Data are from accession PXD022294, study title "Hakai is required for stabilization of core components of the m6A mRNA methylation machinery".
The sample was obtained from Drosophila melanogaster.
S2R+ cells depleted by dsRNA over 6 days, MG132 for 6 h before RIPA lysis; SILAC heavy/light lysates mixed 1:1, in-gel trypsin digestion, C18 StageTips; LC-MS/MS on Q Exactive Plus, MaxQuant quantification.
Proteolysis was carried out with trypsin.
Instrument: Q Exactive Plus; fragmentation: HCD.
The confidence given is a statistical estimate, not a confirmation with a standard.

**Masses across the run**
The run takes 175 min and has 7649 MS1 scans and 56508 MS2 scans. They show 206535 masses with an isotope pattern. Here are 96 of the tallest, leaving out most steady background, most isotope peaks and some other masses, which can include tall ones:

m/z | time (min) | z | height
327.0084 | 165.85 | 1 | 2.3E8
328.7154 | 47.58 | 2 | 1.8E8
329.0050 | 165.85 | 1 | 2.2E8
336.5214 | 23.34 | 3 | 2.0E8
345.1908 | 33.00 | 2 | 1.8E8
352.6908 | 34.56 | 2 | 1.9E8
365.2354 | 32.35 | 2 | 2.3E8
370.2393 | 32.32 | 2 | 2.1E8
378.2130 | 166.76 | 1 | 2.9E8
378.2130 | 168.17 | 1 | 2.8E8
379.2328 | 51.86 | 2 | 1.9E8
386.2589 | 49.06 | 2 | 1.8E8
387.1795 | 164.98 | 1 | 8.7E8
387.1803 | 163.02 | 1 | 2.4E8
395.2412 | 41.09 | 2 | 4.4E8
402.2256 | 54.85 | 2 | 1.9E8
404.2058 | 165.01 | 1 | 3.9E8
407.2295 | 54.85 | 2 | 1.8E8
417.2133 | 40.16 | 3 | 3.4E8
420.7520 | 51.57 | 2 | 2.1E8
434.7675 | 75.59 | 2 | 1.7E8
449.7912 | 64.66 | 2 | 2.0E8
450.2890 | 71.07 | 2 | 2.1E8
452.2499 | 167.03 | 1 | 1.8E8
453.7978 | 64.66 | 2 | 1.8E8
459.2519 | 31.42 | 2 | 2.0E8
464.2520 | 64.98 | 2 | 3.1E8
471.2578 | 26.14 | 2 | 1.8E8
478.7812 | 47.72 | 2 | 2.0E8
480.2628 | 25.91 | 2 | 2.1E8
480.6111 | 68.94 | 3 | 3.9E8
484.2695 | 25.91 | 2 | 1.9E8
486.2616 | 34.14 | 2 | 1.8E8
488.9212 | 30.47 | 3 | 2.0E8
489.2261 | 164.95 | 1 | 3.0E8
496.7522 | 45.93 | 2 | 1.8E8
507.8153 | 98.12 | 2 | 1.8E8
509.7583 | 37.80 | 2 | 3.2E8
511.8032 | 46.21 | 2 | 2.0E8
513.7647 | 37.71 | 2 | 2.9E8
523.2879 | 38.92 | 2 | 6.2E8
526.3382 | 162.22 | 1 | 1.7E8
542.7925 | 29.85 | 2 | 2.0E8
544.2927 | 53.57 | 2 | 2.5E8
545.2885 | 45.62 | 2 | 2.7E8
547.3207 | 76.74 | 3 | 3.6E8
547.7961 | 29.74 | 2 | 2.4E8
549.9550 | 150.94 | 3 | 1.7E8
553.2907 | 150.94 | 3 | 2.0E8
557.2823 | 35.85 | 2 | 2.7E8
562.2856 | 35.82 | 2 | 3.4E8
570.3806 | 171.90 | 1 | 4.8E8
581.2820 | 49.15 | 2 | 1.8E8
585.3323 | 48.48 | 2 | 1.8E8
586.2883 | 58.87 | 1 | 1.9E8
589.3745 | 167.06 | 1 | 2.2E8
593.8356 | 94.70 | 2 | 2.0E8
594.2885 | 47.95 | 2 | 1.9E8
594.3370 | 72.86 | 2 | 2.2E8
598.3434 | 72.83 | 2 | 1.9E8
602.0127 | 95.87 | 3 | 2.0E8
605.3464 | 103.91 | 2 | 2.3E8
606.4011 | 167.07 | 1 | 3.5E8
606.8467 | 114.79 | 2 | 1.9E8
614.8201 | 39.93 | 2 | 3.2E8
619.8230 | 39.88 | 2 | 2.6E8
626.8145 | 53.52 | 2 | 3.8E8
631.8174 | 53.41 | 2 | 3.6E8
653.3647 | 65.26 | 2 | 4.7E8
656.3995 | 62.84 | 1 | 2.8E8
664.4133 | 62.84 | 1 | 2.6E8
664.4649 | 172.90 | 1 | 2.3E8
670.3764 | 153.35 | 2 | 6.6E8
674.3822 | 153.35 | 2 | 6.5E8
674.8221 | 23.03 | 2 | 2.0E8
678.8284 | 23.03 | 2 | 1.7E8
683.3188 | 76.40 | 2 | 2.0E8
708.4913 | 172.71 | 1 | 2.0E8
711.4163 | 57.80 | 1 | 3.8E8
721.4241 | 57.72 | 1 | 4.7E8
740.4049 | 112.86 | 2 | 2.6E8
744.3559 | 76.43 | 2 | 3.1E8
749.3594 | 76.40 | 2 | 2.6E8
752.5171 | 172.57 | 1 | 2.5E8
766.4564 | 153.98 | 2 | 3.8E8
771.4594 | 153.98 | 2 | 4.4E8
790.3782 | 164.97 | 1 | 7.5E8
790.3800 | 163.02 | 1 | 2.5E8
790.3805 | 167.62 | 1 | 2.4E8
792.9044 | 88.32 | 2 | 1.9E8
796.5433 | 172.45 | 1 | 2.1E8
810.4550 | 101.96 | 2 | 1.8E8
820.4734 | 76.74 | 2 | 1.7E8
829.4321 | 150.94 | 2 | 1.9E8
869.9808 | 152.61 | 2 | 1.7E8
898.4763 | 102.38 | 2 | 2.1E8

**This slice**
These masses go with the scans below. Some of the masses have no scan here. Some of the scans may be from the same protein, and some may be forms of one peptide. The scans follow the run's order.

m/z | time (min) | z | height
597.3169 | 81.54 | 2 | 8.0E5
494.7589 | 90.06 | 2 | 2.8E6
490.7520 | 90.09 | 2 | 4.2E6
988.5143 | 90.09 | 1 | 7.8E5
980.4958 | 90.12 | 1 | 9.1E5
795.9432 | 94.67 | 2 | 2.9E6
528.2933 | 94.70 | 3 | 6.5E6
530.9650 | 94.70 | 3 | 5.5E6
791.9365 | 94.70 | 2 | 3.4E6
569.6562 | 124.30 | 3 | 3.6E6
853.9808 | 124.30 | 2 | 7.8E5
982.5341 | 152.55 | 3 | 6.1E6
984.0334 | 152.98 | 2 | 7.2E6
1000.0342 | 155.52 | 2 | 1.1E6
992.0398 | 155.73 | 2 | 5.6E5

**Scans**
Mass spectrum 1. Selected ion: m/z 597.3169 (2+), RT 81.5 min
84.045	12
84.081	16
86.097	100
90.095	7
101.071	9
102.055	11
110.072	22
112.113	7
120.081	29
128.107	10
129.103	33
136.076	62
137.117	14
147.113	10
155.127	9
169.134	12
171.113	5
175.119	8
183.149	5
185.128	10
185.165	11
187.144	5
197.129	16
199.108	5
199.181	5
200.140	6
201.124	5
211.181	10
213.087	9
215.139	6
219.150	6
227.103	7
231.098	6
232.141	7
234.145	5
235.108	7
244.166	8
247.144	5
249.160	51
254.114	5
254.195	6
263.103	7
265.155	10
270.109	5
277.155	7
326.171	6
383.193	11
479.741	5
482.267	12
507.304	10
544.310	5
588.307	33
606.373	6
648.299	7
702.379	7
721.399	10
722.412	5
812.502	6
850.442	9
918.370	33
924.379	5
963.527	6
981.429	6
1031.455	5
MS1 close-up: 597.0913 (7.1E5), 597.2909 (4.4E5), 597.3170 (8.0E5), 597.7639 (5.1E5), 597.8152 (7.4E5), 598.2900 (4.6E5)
Likeliest peptide: ETLEDVFKGR
Confidence: high
Annotated peaks: y(1) = 175.119 | y(2) = 232.141 | y(4) = 507.304 | y(5) = 606.373 | y(6) = 721.399 | y(7) = 850.442 | y(8) = 963.527 | y(8)(2+) = 482.267 | b(2) = 231.098 | b(2)-H2O = 213.087 | b(3)-H2O = 326.171 | a(1) = 102.055 | p-H2O(2+) = 588.307 | immonium E-H2O = 84.045 | immonium K-NH3 = 84.081 | immonium L/I = 86.097 | immonium F = 120.081

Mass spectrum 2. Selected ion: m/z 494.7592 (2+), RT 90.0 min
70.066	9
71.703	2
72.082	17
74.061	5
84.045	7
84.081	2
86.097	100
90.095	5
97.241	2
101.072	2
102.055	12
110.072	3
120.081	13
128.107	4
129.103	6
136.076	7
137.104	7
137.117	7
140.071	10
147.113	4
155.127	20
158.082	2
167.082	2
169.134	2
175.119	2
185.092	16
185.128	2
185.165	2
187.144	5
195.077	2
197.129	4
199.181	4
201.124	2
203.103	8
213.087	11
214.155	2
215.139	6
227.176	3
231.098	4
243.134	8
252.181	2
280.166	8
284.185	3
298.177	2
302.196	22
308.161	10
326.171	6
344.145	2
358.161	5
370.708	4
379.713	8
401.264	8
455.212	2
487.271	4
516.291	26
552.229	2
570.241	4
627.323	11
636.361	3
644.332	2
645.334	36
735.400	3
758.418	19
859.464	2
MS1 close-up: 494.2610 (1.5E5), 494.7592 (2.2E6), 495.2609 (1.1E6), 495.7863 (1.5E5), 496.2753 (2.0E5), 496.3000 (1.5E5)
Relative to scan 1, the neutral mass is about 205.12 Da lighter. Recurring here: that scan's b(2). Shifted by that mass: that scan's y(4) to 302.196 (y(2) here), y(5) to 401.264 (y(3) here), y(6) to 516.291 (y(4) here), y(7) to 645.334 (y(5) here), y(8) to 758.418 (y(6) here).
Likeliest peptide: ETLEDVFK[Label:13C(6)15N(2)]
Confidence: very high
Annotated peaks: y(1) = 155.127 | y(2) = 302.196 | y(3) = 401.264 | y(4) = 516.291 | y(5) = 645.334 | y(6) = 758.418 | y(6)(2+) = 379.713 | y(7) = 859.464 | b(2) = 231.098 | y(1)-H2O = 137.117 | y(2)-H2O = 284.185 | y(5)-H2O = 627.323 | y(6)-H2O(2+) = 370.708 | b(2)-H2O = 213.087 | b(3)-H2O = 326.171 | b(4)-H2O = 455.212 | b(5)-H2O = 570.241 | a(1) = 102.055 | a(2) = 203.103 | int TL-CO = 187.144 | int TL-H2O = 197.129 | int TL = 215.139 | int LE = 243.134 | int EDV = 344.145 | int LED = 358.161 | immonium V = 72.082 | immonium T = 74.061 | immonium E-H2O = 84.045 | immonium L/I = 86.097 | immonium F = 120.081

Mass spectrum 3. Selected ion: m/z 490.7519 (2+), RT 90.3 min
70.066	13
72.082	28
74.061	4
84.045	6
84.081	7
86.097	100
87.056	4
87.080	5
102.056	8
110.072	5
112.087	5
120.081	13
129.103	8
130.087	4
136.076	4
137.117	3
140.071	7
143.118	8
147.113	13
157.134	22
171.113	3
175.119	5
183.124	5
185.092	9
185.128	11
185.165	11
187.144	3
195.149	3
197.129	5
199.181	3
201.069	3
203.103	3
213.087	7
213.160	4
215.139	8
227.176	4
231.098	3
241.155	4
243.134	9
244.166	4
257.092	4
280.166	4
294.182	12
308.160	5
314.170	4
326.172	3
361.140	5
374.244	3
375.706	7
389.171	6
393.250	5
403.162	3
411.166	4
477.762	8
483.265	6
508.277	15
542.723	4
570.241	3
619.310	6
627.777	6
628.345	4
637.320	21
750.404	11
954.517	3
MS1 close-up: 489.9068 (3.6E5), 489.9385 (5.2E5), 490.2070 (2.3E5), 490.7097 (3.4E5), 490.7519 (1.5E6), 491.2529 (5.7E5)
Against scan 2, this peptide measures about 8.01 Da lighter. The peaks in common include that scan's b(2). Moved by the same mass: that scan's y(1) to 147.113, y(2) to 294.182, y(3) to 393.250, y(4) to 508.277, y(5) to 637.320.
Likeliest peptide: ETLEDVFK
Confidence: very high
Annotated peaks: y(1) = 147.113 | y(2) = 294.182 | y(3) = 393.250 | y(4) = 508.277 | y(5) = 637.320 | y(6) = 750.404 | y(6)(2+) = 375.706 | b(2) = 231.098 | y(1)-H2O = 129.103 | y(1)-NH3 = 130.087 | y(5)-H2O = 619.310 | b(2)-H2O = 213.087 | b(3)-H2O = 326.172 | b(5)-H2O = 570.241 | a(1) = 102.056 | a(2) = 203.103 | int TL-CO = 187.144 | int TL-H2O = 197.129 | int TL = 215.139 | int LE = 243.134 | immonium V = 72.082 | immonium T = 74.061 | immonium E-H2O = 84.045 | immonium K-NH3 = 84.081 | immonium L/I = 86.097 | immonium F = 120.081

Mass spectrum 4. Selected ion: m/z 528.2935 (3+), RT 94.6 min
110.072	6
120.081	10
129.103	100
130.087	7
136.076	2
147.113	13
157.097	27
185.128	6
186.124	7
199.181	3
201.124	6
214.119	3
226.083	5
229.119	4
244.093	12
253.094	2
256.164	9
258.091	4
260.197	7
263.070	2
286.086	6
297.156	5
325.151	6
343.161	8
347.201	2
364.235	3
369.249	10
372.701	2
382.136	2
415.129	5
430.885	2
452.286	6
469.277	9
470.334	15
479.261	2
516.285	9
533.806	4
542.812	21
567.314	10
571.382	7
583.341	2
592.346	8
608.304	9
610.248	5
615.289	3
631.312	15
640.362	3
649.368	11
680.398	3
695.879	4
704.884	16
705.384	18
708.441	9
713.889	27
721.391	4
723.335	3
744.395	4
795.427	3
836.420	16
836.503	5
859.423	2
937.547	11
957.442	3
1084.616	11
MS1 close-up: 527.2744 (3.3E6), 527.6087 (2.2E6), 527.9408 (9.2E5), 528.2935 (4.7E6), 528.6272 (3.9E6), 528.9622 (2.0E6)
Likeliest peptide: GVENVFTQHTPLLK
Confidence: very high
Annotated peaks: y(1) = 147.113 | y(2) = 260.197 | y(4) = 470.334 | y(5) = 571.382 | y(6) = 708.441 | y(7) = 836.503 | y(8) = 937.547 | y(8)(2+) = 469.277 | y(9) = 1084.616 | y(9)(2+) = 542.812 | y(10)(2+) = 592.346 | y(11)(2+) = 649.368 | y(12)(2+) = 713.889 | b(2) = 157.097 | y(1)-NH3 = 130.087 | y(9)-H2O(2+) = 533.806 | y(10)-H2O(2+) = 583.341 | y(11)-H2O(2+) = 640.362 | y(12)-H2O(2+) = 704.884 | a(2) = 129.103 | int NV-CO = 186.124 | int VE-CO = 201.124 | int NV = 214.119 | int EN-H2O = 226.083 | int VE = 229.119 | int EN = 244.093 | int VEN-H2O = 325.151 | int VEN = 343.161 | immonium H = 110.072 | immonium F = 120.081 | y(12)-H2O(2+) M+1 = 705.384

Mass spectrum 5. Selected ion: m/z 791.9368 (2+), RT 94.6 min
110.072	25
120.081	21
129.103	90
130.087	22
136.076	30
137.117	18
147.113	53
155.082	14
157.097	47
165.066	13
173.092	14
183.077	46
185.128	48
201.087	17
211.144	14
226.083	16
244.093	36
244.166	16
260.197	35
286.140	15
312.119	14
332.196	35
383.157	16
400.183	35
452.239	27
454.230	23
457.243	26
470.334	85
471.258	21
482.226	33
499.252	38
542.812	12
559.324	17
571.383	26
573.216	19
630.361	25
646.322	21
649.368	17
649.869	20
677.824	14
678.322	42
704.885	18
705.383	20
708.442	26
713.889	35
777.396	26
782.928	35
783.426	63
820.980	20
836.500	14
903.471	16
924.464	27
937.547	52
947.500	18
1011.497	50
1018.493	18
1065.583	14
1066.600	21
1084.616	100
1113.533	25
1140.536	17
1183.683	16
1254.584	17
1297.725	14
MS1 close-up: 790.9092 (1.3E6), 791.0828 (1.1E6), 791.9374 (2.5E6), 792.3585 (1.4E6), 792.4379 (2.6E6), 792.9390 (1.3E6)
The same neutral mass as scan 4, in a different charge state and at about the same time. The peaks in common include scan 4's y(5), y(6), y(7), y(8), y(9), y(9)(2+), y(11)(2+) and y(12)(2+).
Likeliest peptide: GVENVFTQHTPLLK
Confidence: very high
Annotated peaks: y(1) = 147.113 | y(2) = 260.197 | y(4) = 470.334 | y(5) = 571.383 | y(6) = 708.442 | y(7) = 836.500 | y(8) = 937.547 | y(9) = 1084.616 | y(9)(2+) = 542.812 | y(10) = 1183.683 | y(11) = 1297.725 | y(11)(2+) = 649.368 | y(12)(2+) = 713.889 | b(2) = 157.097 | b(3) = 286.140 | b(4) = 400.183 | b(5) = 499.252 | b(6) = 646.322 | b(10) = 1113.533 | y(1)-NH3 = 130.087 | y(9)-H2O = 1066.600 | y(12)-H2O(2+) = 704.885 | y(12)-NH3(2+) = 705.383 | b(4)-NH3 = 383.157 | b(5)-NH3 = 482.226 | a(2) = 129.103 | a(5) = 471.258 | p-H2O(2+) = 782.928 | p-NH3(2+) = 783.426 | int PL = 211.144 | int EN-H2O = 226.083 | int EN = 244.093 | immonium H = 110.072 | immonium F = 120.081 | y(11)(2+) M+1 = 649.869

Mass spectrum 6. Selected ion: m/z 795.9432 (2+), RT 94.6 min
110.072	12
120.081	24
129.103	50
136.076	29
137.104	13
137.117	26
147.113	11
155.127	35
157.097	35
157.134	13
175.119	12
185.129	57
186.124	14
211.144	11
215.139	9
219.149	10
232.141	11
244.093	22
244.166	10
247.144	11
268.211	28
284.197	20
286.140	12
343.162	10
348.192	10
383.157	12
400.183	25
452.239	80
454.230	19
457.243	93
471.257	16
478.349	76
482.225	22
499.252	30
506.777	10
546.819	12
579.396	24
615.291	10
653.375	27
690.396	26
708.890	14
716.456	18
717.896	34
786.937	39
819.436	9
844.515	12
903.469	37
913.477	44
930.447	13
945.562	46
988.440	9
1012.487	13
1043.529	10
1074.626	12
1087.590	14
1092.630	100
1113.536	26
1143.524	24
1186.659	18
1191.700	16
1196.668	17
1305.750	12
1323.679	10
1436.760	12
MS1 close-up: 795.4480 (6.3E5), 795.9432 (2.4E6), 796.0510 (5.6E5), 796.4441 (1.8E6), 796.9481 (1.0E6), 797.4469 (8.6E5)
Relative to scan 5, this peptide measures about 8.01 Da heavier. Recurring here: that scan's b(2), b(3), b(4), b(5) and b(10). Moved by the same mass: that scan's y(1) to 155.127, y(2) to 268.211, y(4) to 478.349, y(5) to 579.396, y(6) to 716.456.
Likeliest peptide: GVENVFTQHTPLLK[Label:13C(6)15N(2)]
Confidence: very high
Annotated peaks: y(1) = 155.127 | y(2) = 268.211 | y(4) = 478.349 | y(5) = 579.396 | y(6) = 716.456 | y(7) = 844.515 | y(8) = 945.562 | y(9) = 1092.630 | y(9)(2+) = 546.819 | y(10) = 1191.700 | y(11) = 1305.750 | y(11)(2+) = 653.375 | y(12)(2+) = 717.896 | b(2) = 157.097 | b(3) = 286.140 | b(4) = 400.183 | b(5) = 499.252 | b(9) = 1012.487 | b(10) = 1113.536 | b(12) = 1323.679 | b(13) = 1436.760 | y(1)-H2O = 137.117 | y(9)-H2O = 1074.626 | y(12)-H2O(2+) = 708.890 | b(4)-NH3 = 383.157 | b(5)-NH3 = 482.225 | a(2) = 129.103 | a(5) = 471.257 | p-H2O(2+) = 786.937 | int PL = 211.144 | int VF-CO = 219.149 | int EN = 244.093 | int VF = 247.144 | int VEN = 343.162 | int VFT = 348.192 | immonium H = 110.072 | immonium F = 120.081

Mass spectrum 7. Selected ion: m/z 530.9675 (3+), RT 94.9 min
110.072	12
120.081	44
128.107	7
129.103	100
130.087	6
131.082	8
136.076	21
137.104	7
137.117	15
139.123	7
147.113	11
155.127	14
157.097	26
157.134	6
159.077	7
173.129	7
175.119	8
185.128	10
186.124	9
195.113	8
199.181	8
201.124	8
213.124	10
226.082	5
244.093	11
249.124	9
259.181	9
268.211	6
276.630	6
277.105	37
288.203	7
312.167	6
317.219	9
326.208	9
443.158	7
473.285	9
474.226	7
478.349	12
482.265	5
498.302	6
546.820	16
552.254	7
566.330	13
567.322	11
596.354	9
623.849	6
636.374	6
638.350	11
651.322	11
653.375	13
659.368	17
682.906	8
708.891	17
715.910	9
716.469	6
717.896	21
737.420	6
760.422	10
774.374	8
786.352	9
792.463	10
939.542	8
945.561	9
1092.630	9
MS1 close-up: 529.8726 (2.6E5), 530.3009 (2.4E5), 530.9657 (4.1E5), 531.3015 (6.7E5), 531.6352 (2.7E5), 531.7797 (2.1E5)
The same neutral mass as scan 6, at another charge and at about the same time. Shared peaks include scan 6's y(1), y(2), y(4), y(8), y(9), y(9)(2+), y(11)(2+) and y(12)(2+).
Likeliest peptide: GVENVFTQHTPLLK[Label:13C(6)15N(2)]
Confidence: high
Annotated peaks: y(1) = 155.127 | y(2) = 268.211 | y(4) = 478.349 | y(8) = 945.561 | y(8)(2+) = 473.285 | y(9) = 1092.630 | y(9)(2+) = 546.820 | y(10)(2+) = 596.354 | y(11)(2+) = 653.375 | y(12)(2+) = 717.896 | b(2) = 157.097 | y(1)-H2O = 137.117 | y(12)-H2O(2+) = 708.891 | a(2) = 129.103 | int EN-H2O = 226.082 | int EN = 244.093 | int FT = 249.124 | immonium H = 110.072 | immonium F = 120.081

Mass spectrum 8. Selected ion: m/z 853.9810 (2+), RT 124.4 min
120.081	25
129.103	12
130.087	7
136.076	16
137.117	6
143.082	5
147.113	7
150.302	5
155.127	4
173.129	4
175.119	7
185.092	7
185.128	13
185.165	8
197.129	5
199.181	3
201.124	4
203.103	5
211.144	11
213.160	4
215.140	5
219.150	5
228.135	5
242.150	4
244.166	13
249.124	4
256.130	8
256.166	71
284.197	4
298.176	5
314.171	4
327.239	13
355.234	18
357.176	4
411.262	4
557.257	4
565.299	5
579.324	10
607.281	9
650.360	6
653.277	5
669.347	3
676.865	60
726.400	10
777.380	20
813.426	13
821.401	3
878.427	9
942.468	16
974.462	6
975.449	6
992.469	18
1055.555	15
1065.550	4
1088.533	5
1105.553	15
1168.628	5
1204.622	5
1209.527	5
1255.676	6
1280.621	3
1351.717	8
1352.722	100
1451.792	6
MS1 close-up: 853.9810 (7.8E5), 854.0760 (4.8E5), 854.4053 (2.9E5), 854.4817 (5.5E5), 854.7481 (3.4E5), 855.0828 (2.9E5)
Likeliest peptide: AAIVPSLIEYAGTHVR[Label:13C(6)15N(4)]
Confidence: very high
Annotated peaks: y(1) = 185.128 | y(2) = 284.197 | y(5) = 579.324 | y(6) = 650.360 | y(7) = 813.426 | y(8) = 942.468 | y(9) = 1055.555 | y(10) = 1168.628 | y(11) = 1255.676 | y(12) = 1352.722 | y(12)(2+) = 676.865 | y(13) = 1451.792 | y(13)(2+) = 726.400 | b(2) = 143.082 | b(3) = 256.166 | b(4) = 355.234 | a(4) = 327.239 | int SL-CO = 173.129 | int PS = 185.092 | int IV-CO = 185.165 | int VP = 197.129 | int SL = 201.124 | int IV = 213.160 | int PSL = 298.176 | int PSLI = 411.262 | immonium Y = 136.076

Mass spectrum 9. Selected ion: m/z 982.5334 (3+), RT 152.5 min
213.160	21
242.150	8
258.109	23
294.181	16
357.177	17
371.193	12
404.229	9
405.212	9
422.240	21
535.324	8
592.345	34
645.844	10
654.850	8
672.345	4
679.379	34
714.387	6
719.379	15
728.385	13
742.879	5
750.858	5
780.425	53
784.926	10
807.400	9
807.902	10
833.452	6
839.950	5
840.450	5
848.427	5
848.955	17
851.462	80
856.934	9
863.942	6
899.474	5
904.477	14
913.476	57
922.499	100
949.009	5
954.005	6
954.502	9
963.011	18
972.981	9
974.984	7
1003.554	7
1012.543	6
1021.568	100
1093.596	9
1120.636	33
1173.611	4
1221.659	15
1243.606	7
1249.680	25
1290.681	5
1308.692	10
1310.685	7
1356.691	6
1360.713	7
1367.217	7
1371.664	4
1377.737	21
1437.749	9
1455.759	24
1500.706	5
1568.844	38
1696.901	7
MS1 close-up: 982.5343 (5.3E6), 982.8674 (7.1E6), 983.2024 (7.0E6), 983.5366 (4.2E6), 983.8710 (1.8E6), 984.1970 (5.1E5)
Likeliest peptide: VILGGTTIHNSQSFIQEVVAATSGIQFK
Confidence: very high
Annotated peaks: y(2) = 294.181 | y(3) = 422.240 | y(4) = 535.324 | y(5) = 592.345 | y(6) = 679.379 | y(7) = 780.425 | y(8) = 851.462 | y(9) = 922.499 | y(10) = 1021.568 | y(11) = 1120.636 | y(12) = 1249.680 | y(13) = 1377.737 | y(26)(2+) = 1367.217 | b(2) = 213.160 | b(11) = 1093.596 | b(12) = 1221.659 | b(13) = 1308.692 | b(13)(2+) = 654.850 | b(14) = 1455.759 | b(14)(2+) = 728.385 | b(15) = 1568.844 | b(15)(2+) = 784.926 | b(16) = 1696.901 | b(16)(2+) = 848.955 | b(17)(2+) = 913.476 | b(18)(2+) = 963.011 | b(19)(2+) = 1012.543 | y(3)-H2O = 404.229 | y(3)-NH3 = 405.212 | y(8)-H2O = 833.452 | y(10)-H2O = 1003.554 | y(13)-NH3 = 1360.713 | b(13)-H2O = 1290.681 | b(13)-H2O(2+) = 645.844 | b(14)-H2O = 1437.749 | b(14)-H2O(2+) = 719.379 | b(16)-H2O(2+) = 839.950 | b(18)-H2O(2+) = 954.005 | b(18)-NH3(2+) = 954.502 | int IQ = 242.150 | int QE = 258.109 | int QEV = 357.177 | int IQE = 371.193 | b(16)-H2O(2+) M+1 = 840.450

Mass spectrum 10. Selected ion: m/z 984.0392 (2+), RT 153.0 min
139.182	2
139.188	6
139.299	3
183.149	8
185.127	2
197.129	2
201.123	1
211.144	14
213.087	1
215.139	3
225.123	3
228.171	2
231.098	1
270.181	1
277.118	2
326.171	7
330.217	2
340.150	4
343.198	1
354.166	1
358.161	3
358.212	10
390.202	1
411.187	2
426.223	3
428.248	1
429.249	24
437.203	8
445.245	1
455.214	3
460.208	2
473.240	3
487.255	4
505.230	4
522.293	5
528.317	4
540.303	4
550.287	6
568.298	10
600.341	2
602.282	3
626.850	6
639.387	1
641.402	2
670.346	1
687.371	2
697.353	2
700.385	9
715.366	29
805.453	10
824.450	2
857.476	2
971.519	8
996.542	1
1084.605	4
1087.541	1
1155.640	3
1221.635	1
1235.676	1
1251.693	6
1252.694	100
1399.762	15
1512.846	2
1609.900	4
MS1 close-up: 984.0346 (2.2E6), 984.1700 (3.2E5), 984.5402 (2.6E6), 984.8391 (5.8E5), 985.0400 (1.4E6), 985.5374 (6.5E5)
Likeliest peptide: ELDPLFPAINSELVPFR[Label:13C(6)15N(4)]
Confidence: high
Annotated peaks: y(1) = 185.127 | y(3) = 429.249 | y(4) = 528.317 | y(5) = 641.402 | y(7) = 857.476 | y(8) = 971.519 | y(9) = 1084.605 | y(10) = 1155.640 | y(11) = 1252.694 | y(11)(2+) = 626.850 | y(12) = 1399.762 | y(12)(2+) = 700.385 | y(13) = 1512.846 | y(14) = 1609.900 | y(14)(2+) = 805.453 | b(3) = 358.161 | b(4) = 455.214 | b(5) = 568.298 | b(6) = 715.366 | b(9) = 996.542 | y(11)-NH3 = 1235.676 | b(2)-H2O = 225.123 | b(3)-H2O = 340.150 | b(4)-H2O = 437.203 | b(5)-H2O = 550.287 | b(6)-H2O = 697.353 | a(2) = 215.139 | a(5) = 540.303 | a(6) = 687.371 | int PL-CO = 183.149 | int VP = 197.129 | int PL = 211.144 | int DP = 213.087 | int LDP = 326.171 | int PLF = 358.212 | int DPLF = 473.240 | int PLFPAI = 639.387

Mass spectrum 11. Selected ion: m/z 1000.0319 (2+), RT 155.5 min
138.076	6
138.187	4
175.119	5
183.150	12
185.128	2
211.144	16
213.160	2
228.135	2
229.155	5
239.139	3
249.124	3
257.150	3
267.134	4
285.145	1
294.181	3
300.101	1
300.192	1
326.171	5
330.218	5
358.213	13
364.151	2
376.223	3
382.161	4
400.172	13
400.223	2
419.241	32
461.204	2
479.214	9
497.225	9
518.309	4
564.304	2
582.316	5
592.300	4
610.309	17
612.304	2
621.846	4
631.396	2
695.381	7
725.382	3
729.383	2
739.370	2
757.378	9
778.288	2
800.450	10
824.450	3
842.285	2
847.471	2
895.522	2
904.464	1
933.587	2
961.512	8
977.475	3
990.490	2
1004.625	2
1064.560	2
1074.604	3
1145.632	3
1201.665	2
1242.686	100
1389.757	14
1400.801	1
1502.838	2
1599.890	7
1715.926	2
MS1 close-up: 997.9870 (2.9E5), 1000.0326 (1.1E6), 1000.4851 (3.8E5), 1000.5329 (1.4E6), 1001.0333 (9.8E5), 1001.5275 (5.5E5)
Likeliest peptide: [Acetyl]-ELDPLFPAINSELVPFR
Confidence: moderate
Annotated peaks: y(1) = 175.119 | y(3) = 419.241 | y(4) = 518.309 | y(5) = 631.396 | y(7) = 847.471 | y(8) = 961.512 | y(9) = 1074.604 | y(10) = 1145.632 | y(11) = 1242.686 | y(11)(2+) = 621.846 | y(12) = 1389.757 | y(12)(2+) = 695.381 | y(13) = 1502.838 | y(14) = 1599.890 | y(14)(2+) = 800.450 | b(2) = 285.145 | b(3) = 400.172 | b(4) = 497.225 | b(5) = 610.309 | b(6) = 757.378 | b(2)-H2O = 267.134 | b(3)-H2O = 382.161 | b(4)-H2O = 479.214 | b(5)-H2O = 592.300 | b(6)-H2O = 739.370 | a(2) = 257.150 | a(5) = 582.316 | a(6) = 729.383 | int PL-CO = 183.150 | int AI = 185.128 | int PL = 211.144 | int LV = 213.160 | int IN = 228.135 | int LDP = 326.171 | int PLF = 358.213 | int PAINSE = 612.304

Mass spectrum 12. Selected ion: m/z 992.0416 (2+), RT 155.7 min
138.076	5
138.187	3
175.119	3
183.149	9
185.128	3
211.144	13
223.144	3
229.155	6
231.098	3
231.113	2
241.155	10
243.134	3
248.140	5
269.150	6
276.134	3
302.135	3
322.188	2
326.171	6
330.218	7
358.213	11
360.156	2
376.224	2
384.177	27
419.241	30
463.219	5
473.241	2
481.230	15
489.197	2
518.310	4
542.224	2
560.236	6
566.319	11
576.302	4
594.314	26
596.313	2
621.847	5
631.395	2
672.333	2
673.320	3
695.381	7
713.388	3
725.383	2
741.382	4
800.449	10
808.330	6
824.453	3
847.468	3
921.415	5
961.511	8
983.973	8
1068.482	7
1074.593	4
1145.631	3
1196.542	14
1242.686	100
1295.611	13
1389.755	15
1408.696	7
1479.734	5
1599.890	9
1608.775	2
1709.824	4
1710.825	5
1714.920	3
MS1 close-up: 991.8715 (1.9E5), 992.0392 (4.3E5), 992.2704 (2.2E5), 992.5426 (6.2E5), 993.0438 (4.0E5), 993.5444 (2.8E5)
Likeliest peptide: [Delta:H(2)C(2)]-ELDPLFPAINSELVPFR
Confidence: high
Annotated peaks: y(1) = 175.119 | y(2) = 322.188 | y(3) = 419.241 | y(4) = 518.310 | y(5) = 631.395 | y(7) = 847.468 | y(8) = 961.511 | y(9) = 1074.593 | y(10) = 1145.631 | y(11) = 1242.686 | y(11)(2+) = 621.847 | y(12) = 1389.755 | y(12)(2+) = 695.381 | y(14) = 1599.890 | y(14)(2+) = 800.449 | y(15) = 1714.920 | b(2) = 269.150 | b(3) = 384.177 | b(4) = 481.230 | b(5) = 594.314 | b(6) = 741.382 | b(4)-H2O = 463.219 | b(5)-H2O = 576.302 | a(2) = 241.155 | a(5) = 566.319 | a(6) = 713.388 | int PL-CO = 183.149 | int AI = 185.128 | int PL = 211.144 | int EL = 243.134 | int LDP = 326.171 | int PLF = 358.213 | int DPLF = 473.241

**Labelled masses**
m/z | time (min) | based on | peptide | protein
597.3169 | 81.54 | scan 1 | ETLEDVFKGR | Vps45
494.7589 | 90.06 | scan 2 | ETLEDVFK[Label:13C(6)15N(2)] | Vps45
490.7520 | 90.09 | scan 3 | ETLEDVFK | Vps45
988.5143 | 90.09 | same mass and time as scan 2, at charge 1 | ETLEDVFK[Label:13C(6)15N(2)] | Vps45
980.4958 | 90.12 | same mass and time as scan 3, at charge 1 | ETLEDVFK | Vps45
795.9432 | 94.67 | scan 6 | GVENVFTQHTPLLK[Label:13C(6)15N(2)] | Vps45
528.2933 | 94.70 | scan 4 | GVENVFTQHTPLLK | Vps45
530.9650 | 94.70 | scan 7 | GVENVFTQHTPLLK[Label:13C(6)15N(2)] | Vps45
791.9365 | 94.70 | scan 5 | GVENVFTQHTPLLK | Vps45
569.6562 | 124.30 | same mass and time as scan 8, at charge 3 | AAIVPSLIEYAGTHVR[Label:13C(6)15N(4)] | Vps45
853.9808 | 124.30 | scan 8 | AAIVPSLIEYAGTHVR[Label:13C(6)15N(4)] | Vps45
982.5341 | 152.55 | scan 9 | VILGGTTIHNSQSFIQEVVAATSGIQFK | Vps45
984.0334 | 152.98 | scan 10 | ELDPLFPAINSELVPFR[Label:13C(6)15N(4)] | Vps45
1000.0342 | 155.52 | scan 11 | [Acetyl]-ELDPLFPAINSELVPFR (uncertain) | Vps45, if the peptide is right
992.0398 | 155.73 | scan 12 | [Delta:H(2)C(2)]-ELDPLFPAINSELVPFR | Vps45

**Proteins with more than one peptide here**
- Scans 1, 2, 3, 4, 5, 6, 7, 8, 9, 10 and 12: 6 peptides of Vacuolar protein sorting-associated protein 45 (Vps45, Q9VHB5). These scans cover residues 420-435, 461-501 and 533-560 of its 574 residues. Scan 11 may belong here too.